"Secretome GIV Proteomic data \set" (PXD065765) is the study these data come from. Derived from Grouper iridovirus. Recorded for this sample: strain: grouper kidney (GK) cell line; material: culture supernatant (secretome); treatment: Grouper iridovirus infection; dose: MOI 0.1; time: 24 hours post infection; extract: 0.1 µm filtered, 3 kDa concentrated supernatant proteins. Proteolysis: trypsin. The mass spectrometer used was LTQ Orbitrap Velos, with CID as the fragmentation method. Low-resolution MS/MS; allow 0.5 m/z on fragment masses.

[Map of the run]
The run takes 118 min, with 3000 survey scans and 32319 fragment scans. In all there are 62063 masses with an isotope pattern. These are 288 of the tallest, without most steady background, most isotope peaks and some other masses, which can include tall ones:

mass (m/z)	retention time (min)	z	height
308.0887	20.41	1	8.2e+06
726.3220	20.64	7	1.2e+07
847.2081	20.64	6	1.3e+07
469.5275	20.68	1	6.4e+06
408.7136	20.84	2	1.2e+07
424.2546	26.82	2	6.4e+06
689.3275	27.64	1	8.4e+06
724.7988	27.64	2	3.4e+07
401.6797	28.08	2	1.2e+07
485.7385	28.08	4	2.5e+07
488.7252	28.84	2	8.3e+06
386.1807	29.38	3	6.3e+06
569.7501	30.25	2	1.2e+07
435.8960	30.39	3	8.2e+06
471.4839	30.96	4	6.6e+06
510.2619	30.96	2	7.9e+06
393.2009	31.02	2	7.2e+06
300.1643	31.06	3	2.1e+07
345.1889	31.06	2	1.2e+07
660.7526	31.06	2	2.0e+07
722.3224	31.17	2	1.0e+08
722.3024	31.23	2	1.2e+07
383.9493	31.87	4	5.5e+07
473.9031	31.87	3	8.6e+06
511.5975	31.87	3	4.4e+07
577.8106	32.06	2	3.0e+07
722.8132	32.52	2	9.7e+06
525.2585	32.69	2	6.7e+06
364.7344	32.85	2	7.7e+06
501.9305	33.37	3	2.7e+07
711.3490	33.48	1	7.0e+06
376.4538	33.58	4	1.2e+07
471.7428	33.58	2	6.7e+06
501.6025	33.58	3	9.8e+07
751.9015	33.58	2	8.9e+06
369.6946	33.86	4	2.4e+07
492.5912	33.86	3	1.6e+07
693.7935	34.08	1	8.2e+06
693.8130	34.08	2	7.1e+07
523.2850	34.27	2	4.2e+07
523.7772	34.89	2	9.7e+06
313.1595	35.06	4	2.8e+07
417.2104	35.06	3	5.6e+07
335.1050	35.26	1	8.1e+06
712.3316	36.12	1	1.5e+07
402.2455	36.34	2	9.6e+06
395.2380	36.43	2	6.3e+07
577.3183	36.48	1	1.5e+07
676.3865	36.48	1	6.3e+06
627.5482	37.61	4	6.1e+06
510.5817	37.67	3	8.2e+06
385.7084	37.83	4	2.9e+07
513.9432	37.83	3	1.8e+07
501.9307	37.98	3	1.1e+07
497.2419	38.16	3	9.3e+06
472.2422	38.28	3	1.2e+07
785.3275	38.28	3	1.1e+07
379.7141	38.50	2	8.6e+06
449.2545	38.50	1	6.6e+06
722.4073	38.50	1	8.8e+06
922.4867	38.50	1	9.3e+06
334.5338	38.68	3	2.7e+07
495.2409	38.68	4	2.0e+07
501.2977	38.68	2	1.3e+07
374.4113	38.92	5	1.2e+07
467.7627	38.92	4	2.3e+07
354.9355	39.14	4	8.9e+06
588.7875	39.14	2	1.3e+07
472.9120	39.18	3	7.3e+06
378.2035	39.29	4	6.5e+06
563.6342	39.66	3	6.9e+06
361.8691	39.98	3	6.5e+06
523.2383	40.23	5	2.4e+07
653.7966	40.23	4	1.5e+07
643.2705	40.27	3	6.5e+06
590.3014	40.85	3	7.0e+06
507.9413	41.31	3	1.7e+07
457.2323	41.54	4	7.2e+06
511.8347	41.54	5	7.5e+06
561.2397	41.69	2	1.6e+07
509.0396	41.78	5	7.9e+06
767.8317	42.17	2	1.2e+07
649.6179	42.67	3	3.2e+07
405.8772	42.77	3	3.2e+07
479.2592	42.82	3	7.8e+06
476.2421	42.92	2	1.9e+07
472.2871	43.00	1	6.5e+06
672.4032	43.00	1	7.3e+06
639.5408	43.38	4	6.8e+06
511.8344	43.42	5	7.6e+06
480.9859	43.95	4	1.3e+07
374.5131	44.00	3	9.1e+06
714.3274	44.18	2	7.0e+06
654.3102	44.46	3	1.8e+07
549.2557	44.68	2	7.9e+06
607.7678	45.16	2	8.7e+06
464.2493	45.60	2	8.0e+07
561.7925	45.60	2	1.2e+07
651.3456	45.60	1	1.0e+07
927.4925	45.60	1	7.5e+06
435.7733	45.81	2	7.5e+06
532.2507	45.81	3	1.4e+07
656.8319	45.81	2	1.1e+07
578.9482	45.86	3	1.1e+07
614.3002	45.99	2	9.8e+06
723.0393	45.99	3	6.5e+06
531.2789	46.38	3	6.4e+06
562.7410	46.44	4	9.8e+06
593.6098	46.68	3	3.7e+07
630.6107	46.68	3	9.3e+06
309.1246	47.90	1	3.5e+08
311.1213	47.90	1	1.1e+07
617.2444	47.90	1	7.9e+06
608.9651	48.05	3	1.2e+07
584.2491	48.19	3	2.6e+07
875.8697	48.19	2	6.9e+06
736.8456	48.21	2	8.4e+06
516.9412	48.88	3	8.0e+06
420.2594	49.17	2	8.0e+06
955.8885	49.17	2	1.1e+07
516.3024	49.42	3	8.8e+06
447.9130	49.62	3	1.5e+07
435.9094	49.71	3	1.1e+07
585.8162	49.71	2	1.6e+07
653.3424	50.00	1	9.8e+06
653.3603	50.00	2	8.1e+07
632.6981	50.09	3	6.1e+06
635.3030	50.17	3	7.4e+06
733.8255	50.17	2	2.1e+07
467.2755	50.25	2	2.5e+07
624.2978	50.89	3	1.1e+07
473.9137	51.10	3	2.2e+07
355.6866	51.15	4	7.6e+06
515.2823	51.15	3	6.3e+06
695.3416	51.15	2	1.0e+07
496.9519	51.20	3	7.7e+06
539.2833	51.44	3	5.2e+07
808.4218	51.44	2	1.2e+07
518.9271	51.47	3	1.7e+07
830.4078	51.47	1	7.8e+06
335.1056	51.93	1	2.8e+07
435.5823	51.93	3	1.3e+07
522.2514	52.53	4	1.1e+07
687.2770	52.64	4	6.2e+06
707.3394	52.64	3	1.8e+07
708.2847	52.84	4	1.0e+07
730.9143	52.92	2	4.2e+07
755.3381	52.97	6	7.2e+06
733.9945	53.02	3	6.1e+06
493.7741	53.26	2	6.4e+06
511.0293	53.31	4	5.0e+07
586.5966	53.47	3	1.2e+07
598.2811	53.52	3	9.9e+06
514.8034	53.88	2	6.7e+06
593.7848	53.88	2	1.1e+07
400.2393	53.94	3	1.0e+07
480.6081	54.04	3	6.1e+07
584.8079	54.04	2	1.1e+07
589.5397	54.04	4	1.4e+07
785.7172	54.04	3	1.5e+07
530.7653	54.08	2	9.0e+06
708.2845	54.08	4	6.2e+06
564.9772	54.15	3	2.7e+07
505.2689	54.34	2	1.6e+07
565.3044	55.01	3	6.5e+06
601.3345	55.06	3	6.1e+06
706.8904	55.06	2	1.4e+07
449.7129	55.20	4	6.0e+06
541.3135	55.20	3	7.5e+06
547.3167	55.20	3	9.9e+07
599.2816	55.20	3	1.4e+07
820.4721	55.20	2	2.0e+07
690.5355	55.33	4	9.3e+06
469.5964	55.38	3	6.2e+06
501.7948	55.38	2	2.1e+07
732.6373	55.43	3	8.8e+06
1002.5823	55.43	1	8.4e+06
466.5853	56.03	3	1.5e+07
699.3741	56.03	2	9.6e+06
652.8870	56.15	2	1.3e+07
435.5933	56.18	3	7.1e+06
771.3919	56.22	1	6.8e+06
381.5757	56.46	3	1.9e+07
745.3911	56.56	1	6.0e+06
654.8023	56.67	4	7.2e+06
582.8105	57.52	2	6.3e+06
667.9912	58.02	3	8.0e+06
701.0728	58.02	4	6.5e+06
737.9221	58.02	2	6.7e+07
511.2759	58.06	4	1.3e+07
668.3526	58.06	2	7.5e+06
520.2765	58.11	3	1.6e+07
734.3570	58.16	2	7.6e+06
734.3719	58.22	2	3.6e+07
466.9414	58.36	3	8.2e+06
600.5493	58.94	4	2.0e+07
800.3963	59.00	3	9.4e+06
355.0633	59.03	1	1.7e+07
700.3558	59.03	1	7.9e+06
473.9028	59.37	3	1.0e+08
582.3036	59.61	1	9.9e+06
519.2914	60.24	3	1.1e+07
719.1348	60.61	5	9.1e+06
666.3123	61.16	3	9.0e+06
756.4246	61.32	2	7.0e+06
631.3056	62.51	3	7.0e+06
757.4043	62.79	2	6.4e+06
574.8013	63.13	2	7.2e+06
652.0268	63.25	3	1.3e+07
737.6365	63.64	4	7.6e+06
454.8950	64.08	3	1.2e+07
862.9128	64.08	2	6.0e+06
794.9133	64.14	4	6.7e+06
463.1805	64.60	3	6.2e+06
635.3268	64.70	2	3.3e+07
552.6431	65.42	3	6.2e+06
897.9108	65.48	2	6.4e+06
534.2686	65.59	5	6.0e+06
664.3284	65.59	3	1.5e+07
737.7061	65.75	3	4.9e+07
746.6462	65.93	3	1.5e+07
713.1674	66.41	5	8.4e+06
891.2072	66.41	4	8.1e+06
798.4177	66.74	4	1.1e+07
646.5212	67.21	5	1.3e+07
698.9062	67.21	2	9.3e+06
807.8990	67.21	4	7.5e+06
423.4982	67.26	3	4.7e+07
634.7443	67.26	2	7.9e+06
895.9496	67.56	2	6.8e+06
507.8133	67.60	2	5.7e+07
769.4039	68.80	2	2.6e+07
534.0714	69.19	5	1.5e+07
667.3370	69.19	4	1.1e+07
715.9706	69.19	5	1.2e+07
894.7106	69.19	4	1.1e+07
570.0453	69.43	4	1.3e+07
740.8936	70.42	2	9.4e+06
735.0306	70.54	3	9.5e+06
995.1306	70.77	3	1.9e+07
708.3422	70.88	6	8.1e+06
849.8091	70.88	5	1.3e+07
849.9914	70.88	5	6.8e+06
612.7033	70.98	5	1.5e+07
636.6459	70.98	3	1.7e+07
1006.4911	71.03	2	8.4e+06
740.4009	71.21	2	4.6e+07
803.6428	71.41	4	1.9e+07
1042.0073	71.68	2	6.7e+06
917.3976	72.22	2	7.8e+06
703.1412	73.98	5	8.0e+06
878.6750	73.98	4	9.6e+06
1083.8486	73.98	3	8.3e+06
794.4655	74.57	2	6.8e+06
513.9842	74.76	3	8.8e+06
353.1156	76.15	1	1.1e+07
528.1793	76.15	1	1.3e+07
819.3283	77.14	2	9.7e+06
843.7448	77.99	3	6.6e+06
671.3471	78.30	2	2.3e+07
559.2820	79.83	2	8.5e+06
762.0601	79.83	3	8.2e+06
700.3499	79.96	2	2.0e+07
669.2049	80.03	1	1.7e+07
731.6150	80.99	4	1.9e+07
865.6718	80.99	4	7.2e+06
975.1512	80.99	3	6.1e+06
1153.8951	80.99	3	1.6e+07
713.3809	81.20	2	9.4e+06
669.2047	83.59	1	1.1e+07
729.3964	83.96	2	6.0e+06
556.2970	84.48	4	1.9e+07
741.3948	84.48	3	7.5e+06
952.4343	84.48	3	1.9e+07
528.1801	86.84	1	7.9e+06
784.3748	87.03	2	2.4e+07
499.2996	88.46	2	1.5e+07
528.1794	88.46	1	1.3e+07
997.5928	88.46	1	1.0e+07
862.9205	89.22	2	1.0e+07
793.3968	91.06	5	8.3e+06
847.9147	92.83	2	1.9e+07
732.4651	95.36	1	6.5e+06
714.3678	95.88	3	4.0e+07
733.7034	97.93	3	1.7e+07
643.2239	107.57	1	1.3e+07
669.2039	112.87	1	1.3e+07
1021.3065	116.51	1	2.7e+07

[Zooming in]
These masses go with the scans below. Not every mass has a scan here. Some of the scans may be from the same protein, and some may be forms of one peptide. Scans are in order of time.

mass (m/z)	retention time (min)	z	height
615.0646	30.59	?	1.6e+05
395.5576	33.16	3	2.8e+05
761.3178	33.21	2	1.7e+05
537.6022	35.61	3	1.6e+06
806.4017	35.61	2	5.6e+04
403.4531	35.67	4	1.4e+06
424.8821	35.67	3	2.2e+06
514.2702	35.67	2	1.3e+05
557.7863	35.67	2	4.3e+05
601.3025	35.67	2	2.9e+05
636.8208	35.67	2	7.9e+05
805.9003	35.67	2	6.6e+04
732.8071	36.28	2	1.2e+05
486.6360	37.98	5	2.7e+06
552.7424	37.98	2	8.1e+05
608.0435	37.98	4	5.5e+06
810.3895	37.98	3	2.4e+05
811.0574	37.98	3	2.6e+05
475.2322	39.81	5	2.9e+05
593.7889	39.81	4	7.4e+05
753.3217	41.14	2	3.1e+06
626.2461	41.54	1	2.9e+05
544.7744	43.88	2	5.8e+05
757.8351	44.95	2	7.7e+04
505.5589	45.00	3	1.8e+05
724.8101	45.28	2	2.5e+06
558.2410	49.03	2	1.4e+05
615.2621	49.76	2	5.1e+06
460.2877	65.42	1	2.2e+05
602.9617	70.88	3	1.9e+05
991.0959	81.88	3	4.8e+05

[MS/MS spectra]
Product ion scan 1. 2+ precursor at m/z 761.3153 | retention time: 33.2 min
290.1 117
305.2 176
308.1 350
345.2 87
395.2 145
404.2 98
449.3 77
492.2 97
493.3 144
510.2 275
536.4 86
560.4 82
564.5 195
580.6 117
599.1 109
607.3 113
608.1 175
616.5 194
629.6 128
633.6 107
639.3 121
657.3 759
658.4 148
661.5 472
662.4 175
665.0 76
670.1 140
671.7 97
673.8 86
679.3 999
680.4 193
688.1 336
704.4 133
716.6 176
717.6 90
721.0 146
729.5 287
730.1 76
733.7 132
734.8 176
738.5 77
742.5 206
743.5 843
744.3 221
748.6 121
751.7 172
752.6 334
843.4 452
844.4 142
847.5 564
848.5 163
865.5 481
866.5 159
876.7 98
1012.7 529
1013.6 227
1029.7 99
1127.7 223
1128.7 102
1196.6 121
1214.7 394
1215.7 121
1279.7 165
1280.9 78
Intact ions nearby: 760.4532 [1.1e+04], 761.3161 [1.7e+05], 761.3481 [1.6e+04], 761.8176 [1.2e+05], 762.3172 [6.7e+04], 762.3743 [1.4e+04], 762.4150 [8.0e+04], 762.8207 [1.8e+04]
Possible identities:
  NQIHSVSVM[Oxidation]DSC[Carbamidomethyl]E, probability 0.99
Source protein: Sema domain-containing protein (GIV87, Q5GAC9)
Ions assigned:
657.3 → y5
847.5 → b8-H2O
1012.7 → b9
865.5 → b8
661.5 → b6-H2O
843.4 → y7
1214.7 → b11
308.1 → y2
688.1 → b12++
752.6 → p-H2O++
510.2 → y4
1013.6 → b9 M+1
1127.7 → b10
564.5 → b10++
1279.7 → y11
866.5 → b8 M+1
658.4 → y5 M+1
395.2 → y3
493.3 → b4
844.4 → y7 M+1
704.4 → y12++
1215.7 → b11 M+1
1196.6 → b11-H2O
1128.7 → b10 M+1
492.2 → y4-H2O
1280.9 → y11 M+1
738.5 → a7

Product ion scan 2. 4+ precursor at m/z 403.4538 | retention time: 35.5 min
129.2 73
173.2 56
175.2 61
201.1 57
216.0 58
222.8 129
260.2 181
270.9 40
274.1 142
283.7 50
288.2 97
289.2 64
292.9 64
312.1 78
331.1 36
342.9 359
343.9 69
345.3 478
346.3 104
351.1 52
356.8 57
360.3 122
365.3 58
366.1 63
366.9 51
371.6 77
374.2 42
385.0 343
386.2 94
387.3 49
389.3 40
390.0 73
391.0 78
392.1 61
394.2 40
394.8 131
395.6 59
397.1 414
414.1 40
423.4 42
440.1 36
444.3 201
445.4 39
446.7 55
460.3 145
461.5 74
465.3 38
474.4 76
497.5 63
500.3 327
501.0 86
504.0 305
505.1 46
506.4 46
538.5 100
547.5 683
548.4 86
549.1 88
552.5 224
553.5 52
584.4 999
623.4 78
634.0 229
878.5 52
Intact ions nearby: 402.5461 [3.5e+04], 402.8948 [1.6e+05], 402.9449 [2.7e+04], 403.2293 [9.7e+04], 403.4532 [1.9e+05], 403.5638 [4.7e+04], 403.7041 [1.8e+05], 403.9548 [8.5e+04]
Possible identities:
  GAHEKTDEMPAVAVR, probability 0.99
Source protein: Sema domain-containing protein (GIV87, Q5GAC9)
Ions assigned:
584.4 → b11++
345.3 → y3
500.3 → b9++
634.0 → b12++
444.3 → y4
274.1 → y2
222.8 → y4++
549.1 → b10++
129.2 → b2
175.2 → y1
445.4 → y4 M+1

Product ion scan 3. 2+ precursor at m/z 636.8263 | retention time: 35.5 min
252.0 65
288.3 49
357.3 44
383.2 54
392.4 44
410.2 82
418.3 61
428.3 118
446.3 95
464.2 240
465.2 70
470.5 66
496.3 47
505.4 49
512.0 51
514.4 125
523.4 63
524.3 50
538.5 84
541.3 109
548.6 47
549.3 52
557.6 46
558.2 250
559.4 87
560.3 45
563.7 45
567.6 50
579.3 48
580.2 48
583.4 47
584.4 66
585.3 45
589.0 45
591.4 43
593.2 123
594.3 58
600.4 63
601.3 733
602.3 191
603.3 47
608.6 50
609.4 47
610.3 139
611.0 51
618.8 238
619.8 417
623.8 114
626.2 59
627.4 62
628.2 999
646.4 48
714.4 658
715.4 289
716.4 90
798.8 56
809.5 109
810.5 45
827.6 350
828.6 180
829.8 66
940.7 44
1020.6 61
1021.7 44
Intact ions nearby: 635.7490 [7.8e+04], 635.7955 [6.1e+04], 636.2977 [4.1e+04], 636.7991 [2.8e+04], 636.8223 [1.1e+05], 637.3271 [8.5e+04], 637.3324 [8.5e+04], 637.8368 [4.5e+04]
Possible identities:
  ASSSLILHC[Carbamidomethyl]ER, probability 0.99
Source protein: Sema domain-containing protein (GIV87, Q5GAC9)
Ions assigned:
628.2 → p-H2O++
601.3 → y4
714.4 → y5
827.6 → y6
715.4 → y5 M+1
464.2 → y3
602.3 → y4 M+1
828.6 → y6 M+1
514.4 → y8++
428.3 → b5-H2O
809.5 → b8
541.3 → b6-H2O
446.3 → b5
559.4 → b6
465.2 → y3 M+1

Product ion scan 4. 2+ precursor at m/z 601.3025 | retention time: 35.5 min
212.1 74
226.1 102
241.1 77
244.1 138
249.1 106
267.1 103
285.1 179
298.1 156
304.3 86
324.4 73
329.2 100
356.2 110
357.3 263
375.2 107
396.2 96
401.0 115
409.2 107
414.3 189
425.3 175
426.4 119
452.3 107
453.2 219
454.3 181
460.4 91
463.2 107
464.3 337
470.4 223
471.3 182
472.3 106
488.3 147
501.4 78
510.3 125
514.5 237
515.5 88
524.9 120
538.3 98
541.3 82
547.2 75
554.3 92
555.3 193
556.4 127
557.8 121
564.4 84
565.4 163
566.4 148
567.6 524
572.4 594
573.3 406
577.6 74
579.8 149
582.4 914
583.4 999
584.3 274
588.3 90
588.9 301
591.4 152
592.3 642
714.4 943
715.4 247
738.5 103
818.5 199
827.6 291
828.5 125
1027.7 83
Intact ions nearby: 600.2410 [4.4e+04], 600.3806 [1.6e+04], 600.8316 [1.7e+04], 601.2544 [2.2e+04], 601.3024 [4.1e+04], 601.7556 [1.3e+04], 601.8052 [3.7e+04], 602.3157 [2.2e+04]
Relative to scan 3, this peptide measures about 71.05 Da lighter. The two peak together, so the shorter may have broken off the longer in the ion source. Recurring here: that scan's y3, y5 and y6. Shifted by that mass: that scan's b5 to 375.2 (b4 here), b6 to 488.3 (b5 here), b8 to 738.5 (b7 here).
Possible identities:
  SSSLILHC[Carbamidomethyl]ER, probability 0.99
Source protein: Sema domain-containing protein (GIV87, Q5GAC9)
Ions assigned:
583.4 → b6-H2O or y4-H2O
714.4 → y5
592.3 → p-H2O++
464.3 → y3
827.6 → y6
357.3 → b4-H2O
715.4 → y5 M+1
514.5 → y8++ or b9++
414.3 → y6++
488.3 → b5
244.1 → b3-H2O
828.5 → y6 M+1
557.8 → y9++
375.2 → b4
738.5 → b7
304.3 → y2
1027.7 → y8 or b9

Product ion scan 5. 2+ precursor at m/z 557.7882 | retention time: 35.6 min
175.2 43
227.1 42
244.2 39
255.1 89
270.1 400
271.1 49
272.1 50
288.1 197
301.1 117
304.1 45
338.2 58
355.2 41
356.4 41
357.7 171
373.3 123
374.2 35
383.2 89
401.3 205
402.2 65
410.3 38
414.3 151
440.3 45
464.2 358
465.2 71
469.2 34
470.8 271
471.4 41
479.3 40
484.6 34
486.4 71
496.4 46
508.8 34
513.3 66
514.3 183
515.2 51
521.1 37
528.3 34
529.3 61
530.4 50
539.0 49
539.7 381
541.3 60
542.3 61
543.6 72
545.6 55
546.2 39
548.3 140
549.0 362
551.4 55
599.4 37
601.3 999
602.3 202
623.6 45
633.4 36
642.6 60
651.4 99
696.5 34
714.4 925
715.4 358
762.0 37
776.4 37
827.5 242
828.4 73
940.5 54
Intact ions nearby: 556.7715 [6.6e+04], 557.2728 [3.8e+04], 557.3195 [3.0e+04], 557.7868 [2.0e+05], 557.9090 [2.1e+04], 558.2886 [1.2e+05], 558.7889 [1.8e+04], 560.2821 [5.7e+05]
Compared with scan 4, this peptide measures about 87.03 Da lighter. The two peak together, so the shorter may have broken off the longer in the ion source. Shared peaks include scan 4's y2, y3, y5, y6 and y6++. Moved by the same mass: scan 4's b4 to 288.1 (b3 here), b5 to 401.3 (b4 here), b7 to 651.4 (b6 here).
Possible identities:
  SSLILHC[Carbamidomethyl]ER, probability 0.99
Source protein: Sema domain-containing protein (GIV87, Q5GAC9)
Ions assigned:
601.3 → y4
714.4 → y5
270.1 → b3-H2O
549.0 → p-H2O++
464.2 → y3
715.4 → y5 M+1
470.8 → y7++ or b8++
827.5 → y6
401.3 → b4
602.3 → y4 M+1
288.1 → b3
514.3 → b5 or y8++
357.7 → y5++
414.3 → y6++
373.3 → a4
301.1 → y4++
651.4 → b6
383.2 → b4-H2O
828.4 → y6 M+1
465.2 → y3 M+1
486.4 → a5
402.2 → b4 M+1
496.4 → b5-H2O
304.1 → y2
633.4 → b6-H2O

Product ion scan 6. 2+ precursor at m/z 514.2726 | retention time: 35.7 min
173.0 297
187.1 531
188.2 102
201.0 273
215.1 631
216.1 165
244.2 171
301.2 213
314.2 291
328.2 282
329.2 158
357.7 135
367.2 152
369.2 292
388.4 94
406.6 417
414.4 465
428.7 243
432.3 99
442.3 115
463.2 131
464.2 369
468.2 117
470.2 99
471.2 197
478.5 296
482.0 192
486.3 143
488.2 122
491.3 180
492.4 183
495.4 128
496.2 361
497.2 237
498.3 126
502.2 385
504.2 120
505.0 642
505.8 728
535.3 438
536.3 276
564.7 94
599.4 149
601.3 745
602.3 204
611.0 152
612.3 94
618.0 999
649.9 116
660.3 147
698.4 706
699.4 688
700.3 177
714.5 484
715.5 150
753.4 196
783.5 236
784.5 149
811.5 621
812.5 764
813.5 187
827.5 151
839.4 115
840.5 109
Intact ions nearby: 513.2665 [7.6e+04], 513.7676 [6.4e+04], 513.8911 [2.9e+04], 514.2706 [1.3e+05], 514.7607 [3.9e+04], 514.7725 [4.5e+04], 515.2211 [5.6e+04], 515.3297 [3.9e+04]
Relative to scan 5, this peptide measures about 87.03 Da lighter. The peaks in common include that scan's y3, y4, y4++, y5, y5++, y6 and y6++. Shifted by that mass: that scan's b3 to 201.0 (b2 here), b4 to 314.2 (b3 here).
Possible identities:
  SLILHC[Carbamidomethyl]ER, probability 0.95
Source protein: Sema domain-containing protein (GIV87, Q5GAC9)
Ions assigned:
601.3 → y4
505.0 → p-H2O++
714.5 → y5
414.4 → y6++
464.2 → y3
314.2 → b3
201.0 → b2
301.2 → y4++
602.3 → y4 M+1
827.5 → y6
715.5 → y5 M+1
357.7 → y5++

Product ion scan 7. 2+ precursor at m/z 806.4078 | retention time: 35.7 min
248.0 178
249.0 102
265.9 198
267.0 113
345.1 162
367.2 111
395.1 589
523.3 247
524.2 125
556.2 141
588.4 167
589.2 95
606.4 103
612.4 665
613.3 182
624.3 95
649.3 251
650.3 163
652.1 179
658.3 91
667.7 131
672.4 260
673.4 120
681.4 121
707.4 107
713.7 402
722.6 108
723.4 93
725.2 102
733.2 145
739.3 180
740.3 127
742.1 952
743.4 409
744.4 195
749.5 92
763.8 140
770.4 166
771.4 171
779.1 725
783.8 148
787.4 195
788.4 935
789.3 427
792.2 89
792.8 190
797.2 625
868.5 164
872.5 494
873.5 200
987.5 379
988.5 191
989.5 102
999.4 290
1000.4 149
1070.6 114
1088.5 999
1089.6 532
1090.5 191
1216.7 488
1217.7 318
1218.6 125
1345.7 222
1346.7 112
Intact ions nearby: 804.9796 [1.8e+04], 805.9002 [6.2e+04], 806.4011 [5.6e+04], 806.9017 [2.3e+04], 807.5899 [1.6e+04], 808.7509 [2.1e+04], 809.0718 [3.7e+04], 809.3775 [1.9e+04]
Possible identities:
  GAHEKTDEMPAVAVR isolated at M+1, probability 0.99
Source protein: Sema domain-containing protein (GIV87, Q5GAC9)
Ions assigned:
1088.5 → y10
742.1 → y13++
612.4 → y6
797.2 → p-H2O++
395.1 → b4
1089.6 → y10 M+1
872.5 → y8
1216.7 → y11
987.5 → y9
1217.7 → y11 M+1
999.4 → b9
523.3 → b5
1345.7 → y12
873.5 → y8 M+1
988.5 → y9 M+1
613.3 → y6 M+1
739.3 → b7
868.5 → b8
345.1 → y3
1000.4 → b9 M+1
1070.6 → y10-H2O
1346.7 → y12 M+1
367.2 → a4
624.3 → b6

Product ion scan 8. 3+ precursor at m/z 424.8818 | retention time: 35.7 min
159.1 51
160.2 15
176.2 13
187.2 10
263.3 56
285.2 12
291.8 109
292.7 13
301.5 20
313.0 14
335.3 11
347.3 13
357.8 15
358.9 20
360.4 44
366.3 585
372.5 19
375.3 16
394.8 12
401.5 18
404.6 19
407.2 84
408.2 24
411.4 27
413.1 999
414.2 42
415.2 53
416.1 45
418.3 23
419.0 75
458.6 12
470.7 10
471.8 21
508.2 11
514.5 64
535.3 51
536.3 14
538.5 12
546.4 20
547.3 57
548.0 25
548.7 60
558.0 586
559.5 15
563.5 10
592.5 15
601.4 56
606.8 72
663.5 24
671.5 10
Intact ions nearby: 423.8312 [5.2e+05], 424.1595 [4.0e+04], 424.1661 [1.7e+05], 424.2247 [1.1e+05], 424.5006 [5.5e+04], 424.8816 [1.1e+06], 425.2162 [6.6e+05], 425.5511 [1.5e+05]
Possible identities:
  ASSSLILHC[Carbamidomethyl]ER, probability 0.95
Source protein: Sema domain-containing protein (GIV87, Q5GAC9)
Ions assigned:
558.0 → y9++
366.3 → y9-H2O+++
514.5 → y8++
159.1 → b2

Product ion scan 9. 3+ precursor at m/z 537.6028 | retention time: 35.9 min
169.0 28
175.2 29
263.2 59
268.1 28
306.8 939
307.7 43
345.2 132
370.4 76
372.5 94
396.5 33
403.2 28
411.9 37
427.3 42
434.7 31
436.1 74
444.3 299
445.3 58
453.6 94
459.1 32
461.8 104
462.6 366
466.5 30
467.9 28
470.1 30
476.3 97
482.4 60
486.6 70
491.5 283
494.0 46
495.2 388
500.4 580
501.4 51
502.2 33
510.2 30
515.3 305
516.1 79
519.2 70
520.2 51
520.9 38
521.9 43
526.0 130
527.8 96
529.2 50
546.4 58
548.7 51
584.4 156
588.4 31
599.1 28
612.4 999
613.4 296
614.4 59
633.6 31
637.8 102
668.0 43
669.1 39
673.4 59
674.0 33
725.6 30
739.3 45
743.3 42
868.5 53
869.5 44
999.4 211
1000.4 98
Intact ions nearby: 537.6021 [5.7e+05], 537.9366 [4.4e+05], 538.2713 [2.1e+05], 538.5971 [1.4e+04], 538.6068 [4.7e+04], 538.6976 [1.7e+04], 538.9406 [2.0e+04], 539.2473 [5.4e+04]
Same neutral mass as scan 2, in a different charge state and at about the same time. The peaks in common include scan 2's b9++, b10++, b11++, y1, y3 and y4.
Possible identities:
  GAHEKTDEMPAVAVR, probability 0.99
Source protein: Sema domain-containing protein (GIV87, Q5GAC9)
Ions assigned:
612.4 → y6
306.8 → y6++
500.4 → b9++
495.2 → y13+++
515.3 → y5
444.3 → y4
613.4 → y6 M+1
491.5 → b9-H2O++
999.4 → b9
584.4 → b11++
345.2 → y3
1000.4 → b9 M+1
372.5 → y7++
516.1 → y5 M+1
673.4 → y12++
445.3 → y4 M+1
868.5 → b8
548.7 → b10++
739.3 → b7
427.3 → y4-NH3
434.7 → b8++
175.2 → y1

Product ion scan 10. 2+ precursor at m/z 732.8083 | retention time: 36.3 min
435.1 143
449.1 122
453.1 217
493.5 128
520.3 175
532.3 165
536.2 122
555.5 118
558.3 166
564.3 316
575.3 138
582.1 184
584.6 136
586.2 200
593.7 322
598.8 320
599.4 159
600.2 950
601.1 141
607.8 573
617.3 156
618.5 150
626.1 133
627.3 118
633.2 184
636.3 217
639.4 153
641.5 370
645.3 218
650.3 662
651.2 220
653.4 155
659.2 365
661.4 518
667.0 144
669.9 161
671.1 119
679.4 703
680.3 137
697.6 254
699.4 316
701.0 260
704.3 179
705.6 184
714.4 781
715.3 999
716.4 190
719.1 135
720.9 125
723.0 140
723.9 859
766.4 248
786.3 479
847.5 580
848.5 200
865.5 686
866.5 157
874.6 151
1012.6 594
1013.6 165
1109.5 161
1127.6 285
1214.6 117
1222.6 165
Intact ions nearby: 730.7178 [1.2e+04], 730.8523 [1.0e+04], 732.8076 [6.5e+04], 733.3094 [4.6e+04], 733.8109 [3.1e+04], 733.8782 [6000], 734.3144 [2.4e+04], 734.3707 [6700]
Relative to scan 1, this peptide measures about 57.01 Da lighter. The peaks in common include that scan's b8, b9, b10, b10++ and b11. Moved by the same mass: scan 1's y4 to 453.1, y5 to 600.2, y7 to 786.3, y11 to 1222.6.
Possible identities:
  NQIHSVSVM[Oxidation]DSCE, probability 0.99
Source protein: Sema domain-containing protein (GIV87, Q5GAC9)
Ions assigned:
600.2 → y5
723.9 → p-H2O++
679.4 → b6
865.5 → b8
1012.6 → b9
847.5 → b8-H2O
607.8 → b11++
661.4 → b6-H2O
786.3 → y7
564.3 → b10++
699.4 → y6
1127.6 → b10
766.4 → b7
453.1 → y4
1013.6 → b9 M+1
1222.6 → y11
1109.5 → y10
866.5 → b8 M+1
601.1 → y5 M+1
680.3 → b6 M+1
1214.6 → b11

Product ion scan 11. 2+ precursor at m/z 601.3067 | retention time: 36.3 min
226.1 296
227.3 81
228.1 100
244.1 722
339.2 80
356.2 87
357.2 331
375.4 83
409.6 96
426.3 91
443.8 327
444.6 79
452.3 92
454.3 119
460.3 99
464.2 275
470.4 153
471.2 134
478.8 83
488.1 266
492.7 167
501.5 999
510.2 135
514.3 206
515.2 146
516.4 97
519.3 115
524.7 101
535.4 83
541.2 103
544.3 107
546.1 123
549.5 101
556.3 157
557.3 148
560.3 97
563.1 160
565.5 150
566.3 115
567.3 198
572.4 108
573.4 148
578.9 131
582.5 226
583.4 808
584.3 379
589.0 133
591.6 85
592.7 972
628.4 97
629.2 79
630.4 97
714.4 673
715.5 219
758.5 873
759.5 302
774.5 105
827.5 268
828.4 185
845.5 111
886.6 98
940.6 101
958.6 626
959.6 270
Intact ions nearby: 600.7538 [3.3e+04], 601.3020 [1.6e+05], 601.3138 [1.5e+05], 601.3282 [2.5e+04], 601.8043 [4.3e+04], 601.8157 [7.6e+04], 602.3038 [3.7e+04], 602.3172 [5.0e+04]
The same precursor as scan 4. Shared peaks include scan 4's b4, y3, y5 and y6.
Possible identities:
  SSSLILHC[Carbamidomethyl]ER, probability 0.98
Source protein: Sema domain-containing protein (GIV87, Q5GAC9)
Ions assigned:
592.7 → p-H2O++
583.4 → b6-H2O
244.1 → b3-H2O
714.4 → y5
584.3 → b6-H2O M+1
357.2 → b4-H2O
464.2 → y3
827.5 → y6
715.5 → y5 M+1
514.3 → y8++ or b9++
828.4 → y6 M+1
470.4 → b5-H2O
940.6 → y7
375.4 → b4

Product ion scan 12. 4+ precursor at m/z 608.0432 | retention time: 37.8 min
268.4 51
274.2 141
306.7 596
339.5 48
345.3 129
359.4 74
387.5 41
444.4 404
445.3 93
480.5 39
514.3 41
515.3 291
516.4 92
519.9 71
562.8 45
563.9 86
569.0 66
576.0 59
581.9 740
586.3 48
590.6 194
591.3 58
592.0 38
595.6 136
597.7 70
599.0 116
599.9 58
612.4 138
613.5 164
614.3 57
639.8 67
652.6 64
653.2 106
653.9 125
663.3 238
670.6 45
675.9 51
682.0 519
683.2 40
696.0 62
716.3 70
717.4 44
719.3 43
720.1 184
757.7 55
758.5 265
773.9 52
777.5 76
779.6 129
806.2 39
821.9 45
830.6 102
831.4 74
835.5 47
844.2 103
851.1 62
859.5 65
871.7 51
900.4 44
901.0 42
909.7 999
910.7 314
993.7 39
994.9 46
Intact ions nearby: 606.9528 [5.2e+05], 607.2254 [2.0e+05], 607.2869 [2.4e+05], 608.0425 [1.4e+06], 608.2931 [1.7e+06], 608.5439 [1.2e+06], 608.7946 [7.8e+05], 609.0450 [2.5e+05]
Compared with scan 9, this peptide measures about 818.36 Da heavier. The peaks in common include that scan's y3, y4, y5, y6 and y6++. Shifted by that mass, divided by the ion's charge: scan 9's b8++ to 844.2 (b16++ here), b9++ to 909.7 (b17++ here).
Possible identities:
  TGDISGC[Carbamidomethyl]KGAHEKTDEMPAVAVR, probability 0.99
Source protein: Sema domain-containing protein (GIV87, Q5GAC9)
Ions assigned:
909.7 → b17++
306.7 → y6++
682.0 → y19+++
444.4 → y4
515.3 → y5
274.2 → y2
612.4 → y6
779.6 → b15++
345.3 → y3
844.2 → b16++
445.3 → y4 M+1
516.4 → y5 M+1
777.5 → y14++

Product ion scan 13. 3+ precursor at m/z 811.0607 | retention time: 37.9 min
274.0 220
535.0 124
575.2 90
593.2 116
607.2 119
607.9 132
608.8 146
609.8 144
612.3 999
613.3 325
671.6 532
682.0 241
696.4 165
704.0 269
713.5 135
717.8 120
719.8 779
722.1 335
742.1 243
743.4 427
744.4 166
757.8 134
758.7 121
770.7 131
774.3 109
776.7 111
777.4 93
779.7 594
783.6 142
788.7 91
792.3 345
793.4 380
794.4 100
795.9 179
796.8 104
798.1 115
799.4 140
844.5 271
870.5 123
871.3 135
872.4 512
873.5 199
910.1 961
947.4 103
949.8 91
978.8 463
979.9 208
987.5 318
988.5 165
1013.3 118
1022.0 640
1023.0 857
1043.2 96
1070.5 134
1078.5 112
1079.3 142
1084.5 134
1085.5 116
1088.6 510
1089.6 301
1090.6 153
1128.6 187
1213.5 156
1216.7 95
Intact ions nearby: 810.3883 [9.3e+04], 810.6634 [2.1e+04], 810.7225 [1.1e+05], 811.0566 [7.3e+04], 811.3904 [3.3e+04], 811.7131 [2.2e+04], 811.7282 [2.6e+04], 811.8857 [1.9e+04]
Possible identities:
  TGDISGC[Carbamidomethyl]KGAHEKTDEMPAVAVR isolated at M+2, probability 0.99
Source protein: Sema domain-containing protein (GIV87, Q5GAC9)
Ions assigned:
612.3 → y6
1022.0 → y19++
779.7 → b15++
671.6 → b13++
872.4 → y8
1088.6 → y10
978.8 → y18++
743.4 → y7
722.1 → b14++
613.3 → y6 M+1
987.5 → y9
1089.6 → y10 M+1
742.1 → y13++
274.0 → b3
873.5 → y8 M+1
744.4 → y7 M+1
988.5 → y9 M+1
1213.5 → b12
608.8 → y11++
1070.5 → y10-H2O
1084.5 → b11
607.2 → b12++
1085.5 → b11 M+1
1078.5 → y20++ or b21++
947.4 → b10
1043.2 → b20++
1216.7 → y11
777.4 → y14++

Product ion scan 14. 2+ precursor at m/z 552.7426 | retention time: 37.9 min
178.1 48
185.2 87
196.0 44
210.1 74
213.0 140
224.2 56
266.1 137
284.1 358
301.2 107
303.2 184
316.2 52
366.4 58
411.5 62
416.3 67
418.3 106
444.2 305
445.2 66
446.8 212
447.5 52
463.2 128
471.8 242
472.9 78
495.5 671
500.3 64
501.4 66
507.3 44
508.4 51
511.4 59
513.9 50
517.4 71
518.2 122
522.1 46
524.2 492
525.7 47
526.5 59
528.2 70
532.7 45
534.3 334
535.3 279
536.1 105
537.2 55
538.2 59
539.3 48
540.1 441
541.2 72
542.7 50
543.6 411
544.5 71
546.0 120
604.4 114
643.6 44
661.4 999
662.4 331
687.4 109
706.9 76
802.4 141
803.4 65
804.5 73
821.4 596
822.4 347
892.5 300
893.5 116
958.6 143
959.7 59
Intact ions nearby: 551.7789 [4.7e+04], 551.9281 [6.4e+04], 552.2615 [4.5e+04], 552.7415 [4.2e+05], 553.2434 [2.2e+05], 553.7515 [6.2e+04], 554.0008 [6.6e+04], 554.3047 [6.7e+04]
Possible identities:
  DPAC[Carbamidomethyl]GWDGVK, probability 0.99
Source protein: Sema domain-containing protein (GIV87, Q5GAC9)
Ions assigned:
661.4 → y6
495.5 → y9++
821.4 → y7
543.6 → p-H2O++
284.1 → b3
822.4 → y7 M+1
662.4 → y6 M+1
444.2 → b4
892.5 → y8
446.8 → y8++
303.2 → y3
958.6 → b9
802.4 → b7
213.0 → b2
266.1 → b3-H2O
893.5 → y8 M+1
604.4 → y5
687.4 → b6
418.3 → y4
185.2 → a2
804.5 → y7-NH3
416.3 → a4
445.2 → b4 M+1
501.4 → b5
959.7 → b9 M+1

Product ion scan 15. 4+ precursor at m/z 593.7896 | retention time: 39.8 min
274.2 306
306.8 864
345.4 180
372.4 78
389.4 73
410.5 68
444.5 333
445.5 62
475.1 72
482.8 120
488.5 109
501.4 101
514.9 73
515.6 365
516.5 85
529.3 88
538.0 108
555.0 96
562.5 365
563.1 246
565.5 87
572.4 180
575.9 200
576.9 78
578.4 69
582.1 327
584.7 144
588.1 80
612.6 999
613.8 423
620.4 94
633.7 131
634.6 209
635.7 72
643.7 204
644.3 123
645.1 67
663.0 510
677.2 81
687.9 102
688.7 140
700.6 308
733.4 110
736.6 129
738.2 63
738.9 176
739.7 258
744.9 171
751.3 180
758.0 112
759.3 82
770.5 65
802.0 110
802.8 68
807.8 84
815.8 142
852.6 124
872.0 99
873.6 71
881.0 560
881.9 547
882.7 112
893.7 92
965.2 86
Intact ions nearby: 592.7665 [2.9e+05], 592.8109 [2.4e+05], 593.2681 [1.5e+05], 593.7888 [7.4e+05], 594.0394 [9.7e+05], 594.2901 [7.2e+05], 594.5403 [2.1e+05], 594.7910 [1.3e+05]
Compared with scan 12, this peptide measures about 57.01 Da lighter. The peaks in common include scan 12's y3, y4, y5 and y6. Shifted by that mass, divided by the ion's charge: scan 12's b15++ to 751.3, b16++ to 815.8, b17++ to 881.0, y19+++ to 663.0.
Possible identities:
  TGDISGCKGAHEKTDEMPAVAVR, probability 0.99
Source protein: Sema domain-containing protein (GIV87, Q5GAC9)
Ions assigned:
612.6 → y6
881.0 → b17++
663.0 → y19+++
515.6 → y5
444.5 → y4
700.6 → y20+++ or b21+++
274.2 → b3 or y2
751.3 → b15++
345.4 → y3
815.8 → b16++
538.0 → y15+++
501.4 → b15+++
620.4 → b18+++
965.2 → b19++
516.5 → y5 M+1
372.4 → y7++
873.6 → b10-NH3
410.5 → b9++
445.5 → y4 M+1

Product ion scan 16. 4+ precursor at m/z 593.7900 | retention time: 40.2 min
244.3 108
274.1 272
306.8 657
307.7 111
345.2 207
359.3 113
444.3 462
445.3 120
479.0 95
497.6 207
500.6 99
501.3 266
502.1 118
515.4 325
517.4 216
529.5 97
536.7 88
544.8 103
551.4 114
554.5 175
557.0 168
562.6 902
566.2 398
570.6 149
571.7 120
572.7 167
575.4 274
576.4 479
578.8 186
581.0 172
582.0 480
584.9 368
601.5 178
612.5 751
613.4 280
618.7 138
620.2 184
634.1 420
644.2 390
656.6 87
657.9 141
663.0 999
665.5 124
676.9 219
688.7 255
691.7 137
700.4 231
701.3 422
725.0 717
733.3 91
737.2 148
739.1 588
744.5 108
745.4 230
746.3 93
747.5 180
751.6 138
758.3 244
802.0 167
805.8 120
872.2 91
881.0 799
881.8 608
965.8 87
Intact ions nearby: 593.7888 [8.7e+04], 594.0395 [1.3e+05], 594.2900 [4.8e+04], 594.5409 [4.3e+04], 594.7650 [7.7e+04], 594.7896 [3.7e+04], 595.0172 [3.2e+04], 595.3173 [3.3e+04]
The same precursor as scan 15 and at about the same time. Shared peaks include scan 15's b17++, y3, y4, y5, y6 and y19+++.
Possible identities:
  TGDISGCKGAHEKTDEMPAVAVR, probability 0.99
Source protein: Sema domain-containing protein (GIV87, Q5GAC9)
Ions assigned:
663.0 → y19+++
881.0 → b17++
612.5 → y6
306.8 → y6++
739.1 → y21+++
444.3 → y4
515.4 → y5
613.4 → y6 M+1
274.1 → y2 or b3
345.2 → y3
578.8 → b12++
445.3 → y4 M+1

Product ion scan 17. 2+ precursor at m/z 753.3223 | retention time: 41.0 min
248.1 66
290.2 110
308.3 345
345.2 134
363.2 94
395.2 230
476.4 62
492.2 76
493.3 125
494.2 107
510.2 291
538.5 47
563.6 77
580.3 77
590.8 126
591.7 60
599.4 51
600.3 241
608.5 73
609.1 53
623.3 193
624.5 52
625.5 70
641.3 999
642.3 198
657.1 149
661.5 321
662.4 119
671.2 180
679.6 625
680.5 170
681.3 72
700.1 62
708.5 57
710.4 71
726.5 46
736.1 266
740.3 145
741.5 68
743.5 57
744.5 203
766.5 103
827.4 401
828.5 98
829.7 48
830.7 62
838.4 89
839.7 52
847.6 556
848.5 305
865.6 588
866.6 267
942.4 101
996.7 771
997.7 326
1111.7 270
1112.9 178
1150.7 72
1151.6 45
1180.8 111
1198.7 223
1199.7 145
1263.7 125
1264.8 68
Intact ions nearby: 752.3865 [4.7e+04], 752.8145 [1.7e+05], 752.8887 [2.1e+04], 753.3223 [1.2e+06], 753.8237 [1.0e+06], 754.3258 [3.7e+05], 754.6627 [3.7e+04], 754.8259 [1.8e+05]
Compared with scan 1, the neutral mass is about 15.99 Da lighter. The peaks in common include scan 1's b4, b8, y2, y3 and y4. Shifted by that mass: that scan's b9 to 996.7, b10 to 1111.7, b11 to 1198.7, y5 to 641.3, y7 to 827.4.
Possible identities:
  NQIHSVSVMDSC[Carbamidomethyl]E, probability 0.99
Source protein: Sema domain-containing protein (GIV87, Q5GAC9)
Ions assigned:
641.3 → y5
996.7 → b9
679.6 → b6
865.6 → b8
847.6 → b8-H2O
827.4 → y7
308.3 → y2
997.7 → b9 M+1
661.5 → b6-H2O
848.5 → b8-H2O M+1
510.2 → y4
1111.7 → b10
866.6 → b8 M+1
395.2 → y3
1198.7 → b11
744.5 → p-H2O++
642.3 → y5 M+1
623.3 → y5-H2O
1112.9 → b10 M+1
680.5 → b6 M+1
740.3 → y6
1199.7 → b11 M+1
493.3 → b4
1263.7 → y11
662.4 → b6-H2O M+1
1180.8 → b11-H2O
290.2 → y2-H2O
766.5 → b7
828.5 → y7 M+1
580.3 → b5
1150.7 → y10
1264.8 → y11 M+1
476.4 → b4-NH3
624.5 → y5-H2O M+1
1151.6 → y10 M+1

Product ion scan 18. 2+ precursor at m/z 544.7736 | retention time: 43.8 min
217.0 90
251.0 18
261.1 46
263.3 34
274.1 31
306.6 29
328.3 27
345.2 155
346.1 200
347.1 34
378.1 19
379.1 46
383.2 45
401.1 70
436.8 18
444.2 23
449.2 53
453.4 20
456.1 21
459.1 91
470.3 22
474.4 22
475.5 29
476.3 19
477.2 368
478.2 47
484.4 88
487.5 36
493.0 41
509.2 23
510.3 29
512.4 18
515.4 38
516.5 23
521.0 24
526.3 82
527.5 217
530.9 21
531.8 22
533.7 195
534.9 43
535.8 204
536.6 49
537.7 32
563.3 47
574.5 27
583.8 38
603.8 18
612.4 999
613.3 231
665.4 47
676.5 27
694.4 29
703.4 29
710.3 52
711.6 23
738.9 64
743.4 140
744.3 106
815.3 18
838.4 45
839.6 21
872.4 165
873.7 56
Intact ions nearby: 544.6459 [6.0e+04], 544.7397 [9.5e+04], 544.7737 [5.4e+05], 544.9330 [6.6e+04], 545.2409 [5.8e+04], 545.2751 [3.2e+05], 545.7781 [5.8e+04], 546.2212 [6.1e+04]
Against scan 2, this peptide measures about 522.25 Da lighter. Recurring here: scan 2's y2, y3 and y4.
Possible identities:
  TDEMPAVAVR, probability 0.99
Source protein: Sema domain-containing protein (GIV87, Q5GAC9)
Ions assigned:
612.4 → y6
477.2 → b4
613.3 → y6 M+1
535.8 → p-H2O++
346.1 → b3
872.4 → y8
345.2 → y3
743.4 → y7
744.3 → b7
459.1 → b4-H2O
217.0 → b2
449.2 → a4
478.2 → b4 M+1
515.4 → y5
274.1 → y2
444.2 → y4
815.3 → b8

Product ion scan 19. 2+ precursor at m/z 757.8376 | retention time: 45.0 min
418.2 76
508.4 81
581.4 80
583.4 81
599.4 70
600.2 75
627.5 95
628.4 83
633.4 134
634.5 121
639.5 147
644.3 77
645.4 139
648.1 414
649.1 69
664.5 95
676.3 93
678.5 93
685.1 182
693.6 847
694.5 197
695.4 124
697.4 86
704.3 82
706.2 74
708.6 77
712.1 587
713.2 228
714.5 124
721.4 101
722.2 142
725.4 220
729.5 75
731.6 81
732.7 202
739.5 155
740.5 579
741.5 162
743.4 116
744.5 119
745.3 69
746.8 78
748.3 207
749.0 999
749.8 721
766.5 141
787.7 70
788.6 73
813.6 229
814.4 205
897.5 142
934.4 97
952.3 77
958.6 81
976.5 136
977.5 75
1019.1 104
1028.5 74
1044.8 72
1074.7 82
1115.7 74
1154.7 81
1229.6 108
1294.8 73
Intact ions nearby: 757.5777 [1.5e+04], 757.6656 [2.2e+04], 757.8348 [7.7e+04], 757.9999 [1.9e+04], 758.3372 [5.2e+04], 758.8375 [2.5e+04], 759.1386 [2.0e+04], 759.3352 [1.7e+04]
Possible identities:
  ERNSMMANYGWR, probability 0.99
Source protein: Sema domain-containing protein (GIV87, Q5GAC9)
Ions assigned:
749.0 → p-H2O++
693.6 → y11++
897.5 → y7
766.5 → y6
1229.6 → y10
934.4 → b8
1154.7 → b10
581.4 → y4
418.2 → y3
600.2 → b5-H2O
1115.7 → y9
1028.5 → y8

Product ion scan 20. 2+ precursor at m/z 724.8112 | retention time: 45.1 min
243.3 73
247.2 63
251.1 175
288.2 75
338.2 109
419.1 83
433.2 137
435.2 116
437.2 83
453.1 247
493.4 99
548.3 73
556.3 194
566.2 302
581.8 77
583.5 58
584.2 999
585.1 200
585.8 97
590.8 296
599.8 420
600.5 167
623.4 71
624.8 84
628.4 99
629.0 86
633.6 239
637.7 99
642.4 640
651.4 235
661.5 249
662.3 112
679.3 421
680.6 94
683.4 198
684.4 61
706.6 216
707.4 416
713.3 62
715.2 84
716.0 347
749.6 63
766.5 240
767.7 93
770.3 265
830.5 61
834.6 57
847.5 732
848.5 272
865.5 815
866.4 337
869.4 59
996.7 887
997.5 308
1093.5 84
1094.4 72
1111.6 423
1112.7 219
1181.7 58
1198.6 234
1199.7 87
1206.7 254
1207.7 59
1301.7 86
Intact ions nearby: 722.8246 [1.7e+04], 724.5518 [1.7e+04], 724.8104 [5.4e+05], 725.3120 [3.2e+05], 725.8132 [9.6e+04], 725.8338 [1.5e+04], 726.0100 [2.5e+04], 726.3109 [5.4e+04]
Compared with scan 17, the neutral mass is about 57.02 Da lighter. Recurring here: scan 17's b4, b6, b7, b8, b9, b10 and b11. Shifted by that mass: scan 17's y2 to 251.1, y4 to 453.1, y5 to 584.2, y6 to 683.4, y7 to 770.3.
Possible identities:
  NQIHSVSVMDSCE, probability 0.99
Source protein: Sema domain-containing protein (GIV87, Q5GAC9)
Ions assigned:
584.2 → y5
996.7 → b9
865.5 → b8
847.5 → b8-H2O
1111.6 → b10
679.3 → b6
599.8 → b11++
716.0 → p-H2O++
866.4 → b8 M+1
997.5 → b9 M+1
566.2 → y5-H2O
770.3 → y7
453.1 → y4
766.5 → b7
651.4 → a6 or b12++
1198.6 → b11
1112.7 → b10 M+1
585.1 → y5 M+1
683.4 → y6
556.3 → b10++
251.1 → y2
435.2 → y4-H2O
338.2 → b3-H2O or y3
493.4 → b4
767.7 → b7 M+1
1199.7 → b11 M+1
1301.7 → b12
1093.5 → y10
243.3 → b2
684.4 → y6 M+1
869.4 → y8

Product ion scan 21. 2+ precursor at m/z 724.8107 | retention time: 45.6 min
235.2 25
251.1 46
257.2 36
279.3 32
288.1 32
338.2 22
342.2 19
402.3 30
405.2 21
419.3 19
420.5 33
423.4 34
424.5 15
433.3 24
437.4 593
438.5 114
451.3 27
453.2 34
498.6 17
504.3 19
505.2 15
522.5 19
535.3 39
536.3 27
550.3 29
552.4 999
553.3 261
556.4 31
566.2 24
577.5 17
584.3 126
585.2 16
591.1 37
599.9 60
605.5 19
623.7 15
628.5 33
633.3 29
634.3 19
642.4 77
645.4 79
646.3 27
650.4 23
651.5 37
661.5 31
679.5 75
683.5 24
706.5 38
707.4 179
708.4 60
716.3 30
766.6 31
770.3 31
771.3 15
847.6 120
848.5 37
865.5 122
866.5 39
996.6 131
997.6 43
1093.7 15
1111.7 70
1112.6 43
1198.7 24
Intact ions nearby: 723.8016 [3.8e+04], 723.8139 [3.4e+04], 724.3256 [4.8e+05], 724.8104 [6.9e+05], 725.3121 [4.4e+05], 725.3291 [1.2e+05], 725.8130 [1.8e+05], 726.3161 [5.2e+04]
The same precursor as scan 20 and at about the same time. The peaks in common include that scan's b8, b9, b10, b11, y2, y4, y5 and y7.
Possible identities:
  NQIHSVSVMDSCE, probability 0.99
Source protein: Sema domain-containing protein (GIV87, Q5GAC9)
Ions assigned:
552.4 → a5
996.6 → b9
584.3 → y5
865.5 → b8
847.6 → b8-H2O
679.5 → b6
1111.7 → b10
251.1 → y2
1112.6 → b10 M+1
997.6 → b9 M+1
866.5 → b8 M+1
453.2 → y4
661.5 → b6-H2O
770.3 → y7
766.6 → b7
1198.7 → b11
566.2 → y5-H2O
338.2 → y3
585.2 → y5 M+1
771.3 → y7 M+1

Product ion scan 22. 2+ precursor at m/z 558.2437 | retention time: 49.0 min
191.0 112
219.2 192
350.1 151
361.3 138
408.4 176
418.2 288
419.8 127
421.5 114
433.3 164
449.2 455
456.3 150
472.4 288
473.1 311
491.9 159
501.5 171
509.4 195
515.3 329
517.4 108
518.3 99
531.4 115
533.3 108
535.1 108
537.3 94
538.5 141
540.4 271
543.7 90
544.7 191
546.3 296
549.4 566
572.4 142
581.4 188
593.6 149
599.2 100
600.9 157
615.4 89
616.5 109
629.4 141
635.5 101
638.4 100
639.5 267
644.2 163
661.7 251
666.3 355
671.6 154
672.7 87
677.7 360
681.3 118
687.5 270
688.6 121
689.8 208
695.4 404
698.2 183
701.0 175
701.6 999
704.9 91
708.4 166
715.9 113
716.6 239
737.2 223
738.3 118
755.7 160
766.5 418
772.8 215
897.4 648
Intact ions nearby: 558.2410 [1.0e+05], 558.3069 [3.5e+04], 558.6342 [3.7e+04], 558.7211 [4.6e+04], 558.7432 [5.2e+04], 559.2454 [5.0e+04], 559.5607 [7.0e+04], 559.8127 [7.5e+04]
Compared with scan 19, the neutral mass is about 399.19 Da lighter. Recurring here: that scan's y3, y4, y6 and y7.
Possible identities:
  SMMANYGWR, probability 0.99
Source protein: Sema domain-containing protein (GIV87, Q5GAC9)
Ions assigned:
897.4 → y7
549.4 → p-H2O++
449.2 → y7++
766.5 → y6
695.4 → y5
418.2 → y3
219.2 → b2
581.4 → y4
698.2 → b6
350.1 → b3
361.3 → y2
681.3 → b6-NH3
191.0 → a2

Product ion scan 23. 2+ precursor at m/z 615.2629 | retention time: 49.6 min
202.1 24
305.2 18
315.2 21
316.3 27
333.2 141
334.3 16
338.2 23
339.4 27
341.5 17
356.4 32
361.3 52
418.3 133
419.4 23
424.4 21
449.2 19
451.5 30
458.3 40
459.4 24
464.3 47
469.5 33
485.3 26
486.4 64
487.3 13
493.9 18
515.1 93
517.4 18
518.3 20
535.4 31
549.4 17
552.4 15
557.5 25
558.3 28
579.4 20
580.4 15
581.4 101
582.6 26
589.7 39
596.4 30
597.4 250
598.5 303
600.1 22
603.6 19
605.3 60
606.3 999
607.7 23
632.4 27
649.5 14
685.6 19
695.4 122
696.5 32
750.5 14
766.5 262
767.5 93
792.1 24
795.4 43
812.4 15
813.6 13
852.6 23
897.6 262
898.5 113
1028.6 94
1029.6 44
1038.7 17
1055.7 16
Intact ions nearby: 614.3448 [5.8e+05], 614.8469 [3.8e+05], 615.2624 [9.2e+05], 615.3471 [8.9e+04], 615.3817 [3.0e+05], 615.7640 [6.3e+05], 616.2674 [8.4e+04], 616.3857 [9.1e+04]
Relative to scan 22, this peptide measures about 114.04 Da heavier. Recurring here: scan 22's y2, y3, y4, y5, y6 and y7. Shifted by that mass: that scan's b2 to 333.2 (b3 here), b3 to 464.3 (b4 here), b6 to 812.4 (b7 here).
Possible identities:
  NSMMANYGWR, probability 0.99
Source protein: Sema domain-containing protein (GIV87, Q5GAC9)
Ions assigned:
606.3 → p-H2O++
897.6 → y7
766.5 → y6
333.2 → b3
418.3 → y3
695.4 → y5
898.5 → y7 M+1
581.4 → y4
1028.6 → y8
767.5 → y6 M+1
515.1 → y8++
361.3 → y2
464.3 → b4
1029.6 → y8 M+1
795.4 → b7-NH3
696.5 → y5 M+1
535.4 → b5
558.3 → y9++
632.4 → b6-NH3
316.3 → b3-NH3
202.1 → b2
419.4 → y3 M+1
315.2 → b3-H2O
812.4 → b7

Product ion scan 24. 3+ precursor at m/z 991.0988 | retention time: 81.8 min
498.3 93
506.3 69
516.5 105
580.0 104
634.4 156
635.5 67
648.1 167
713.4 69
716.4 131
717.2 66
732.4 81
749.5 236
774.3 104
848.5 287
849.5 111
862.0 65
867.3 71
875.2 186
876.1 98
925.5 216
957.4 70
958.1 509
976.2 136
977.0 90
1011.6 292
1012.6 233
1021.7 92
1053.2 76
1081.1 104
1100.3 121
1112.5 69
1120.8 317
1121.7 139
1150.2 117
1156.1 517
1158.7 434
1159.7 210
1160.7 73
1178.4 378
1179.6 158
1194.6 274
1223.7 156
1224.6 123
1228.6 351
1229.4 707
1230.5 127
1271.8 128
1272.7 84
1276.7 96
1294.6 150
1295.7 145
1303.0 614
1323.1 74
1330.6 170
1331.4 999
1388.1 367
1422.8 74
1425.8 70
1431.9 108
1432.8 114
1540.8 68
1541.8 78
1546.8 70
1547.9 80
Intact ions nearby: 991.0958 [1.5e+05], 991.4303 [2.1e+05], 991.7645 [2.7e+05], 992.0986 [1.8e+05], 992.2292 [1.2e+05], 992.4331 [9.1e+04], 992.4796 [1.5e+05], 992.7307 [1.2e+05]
Possible identities:
  TPLGFTDC[Carbamidomethyl]ESDAMDC[Carbamidomethyl]LFYVDETEKK, probability 0.99
Source protein: Sema domain-containing protein (GIV87, Q5GAC9)
Ions assigned:
1158.7 → y9
1178.4 → y19++
1228.6 → y20++
1120.8 → y18++
1011.6 → y8
848.5 → y7
749.5 → y6
1012.6 → y8 M+1
925.5 → y23+++
1159.7 → y9 M+1
875.2 → y14++
1330.6 → y22++
648.1 → b12++
1223.7 → b11
634.4 → y5
1294.6 → b12
1295.7 → b12 M+1
976.2 → y16++
716.4 → y11++
1271.8 → y10
1224.6 → b11 M+1
1432.8 → y11 M+1
849.5 → y7 M+1
1431.9 → y11
516.5 → y12+++ or b5
774.3 → y12++
580.0 → y9++
498.3 → b5-H2O
1272.7 → y10 M+1
732.4 → b7
1547.9 → y12 M+1
1541.8 → b14 M+1
1546.8 → y12
1425.8 → b13
506.3 → y8++
713.4 → b13++
1540.8 → b14
635.5 → y5 M+1

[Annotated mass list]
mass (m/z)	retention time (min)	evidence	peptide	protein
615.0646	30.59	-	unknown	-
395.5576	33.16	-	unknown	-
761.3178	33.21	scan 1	NQIHSVSVM[Oxidation]DSC[Carbamidomethyl]E	GIV87
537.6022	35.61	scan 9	GAHEKTDEMPAVAVR	GIV87
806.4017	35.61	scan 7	GAHEKTDEMPAVAVR isolated at M+1	GIV87
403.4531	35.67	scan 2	GAHEKTDEMPAVAVR	GIV87
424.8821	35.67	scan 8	ASSSLILHC[Carbamidomethyl]ER	GIV87
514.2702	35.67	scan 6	SLILHC[Carbamidomethyl]ER	GIV87
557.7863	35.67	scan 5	SSLILHC[Carbamidomethyl]ER	GIV87
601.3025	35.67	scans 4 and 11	SSSLILHC[Carbamidomethyl]ER	GIV87
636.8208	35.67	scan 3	ASSSLILHC[Carbamidomethyl]ER	GIV87
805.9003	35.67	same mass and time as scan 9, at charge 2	GAHEKTDEMPAVAVR	GIV87
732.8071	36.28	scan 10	NQIHSVSVM[Oxidation]DSCE	GIV87
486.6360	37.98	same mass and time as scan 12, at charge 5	TGDISGC[Carbamidomethyl]KGAHEKTDEMPAVAVR	GIV87
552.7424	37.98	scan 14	DPAC[Carbamidomethyl]GWDGVK	GIV87
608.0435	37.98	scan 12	TGDISGC[Carbamidomethyl]KGAHEKTDEMPAVAVR	GIV87
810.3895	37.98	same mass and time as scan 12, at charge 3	TGDISGC[Carbamidomethyl]KGAHEKTDEMPAVAVR	GIV87
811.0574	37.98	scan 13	TGDISGC[Carbamidomethyl]KGAHEKTDEMPAVAVR isolated at M+2	GIV87
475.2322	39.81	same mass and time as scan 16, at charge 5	TGDISGCKGAHEKTDEMPAVAVR	GIV87
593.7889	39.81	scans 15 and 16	TGDISGCKGAHEKTDEMPAVAVR	GIV87
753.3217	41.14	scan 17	NQIHSVSVMDSC[Carbamidomethyl]E	GIV87
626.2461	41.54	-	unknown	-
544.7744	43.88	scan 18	TDEMPAVAVR	GIV87
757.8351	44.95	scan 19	ERNSMMANYGWR	GIV87
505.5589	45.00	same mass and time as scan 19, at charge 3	ERNSMMANYGWR	GIV87
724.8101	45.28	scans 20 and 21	NQIHSVSVMDSCE	GIV87
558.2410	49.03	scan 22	SMMANYGWR	GIV87
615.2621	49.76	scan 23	NSMMANYGWR	GIV87
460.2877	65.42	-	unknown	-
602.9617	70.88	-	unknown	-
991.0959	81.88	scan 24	TPLGFTDC[Carbamidomethyl]ESDAMDC[Carbamidomethyl]LFYVDETEKK	GIV87

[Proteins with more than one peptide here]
- Scans 1, 2, 3, 4, 5, 6, 7, 8, 9, 10, 11, 12, 13, 14, 15, 16, 17, 18, 19, 20, 21, 22, 23 and 24: 13 peptides of Sema domain-containing protein (GIV87, Q5GAC9). These scans cover residues 457-466, 477-545 and 562-574 of its 574 residues.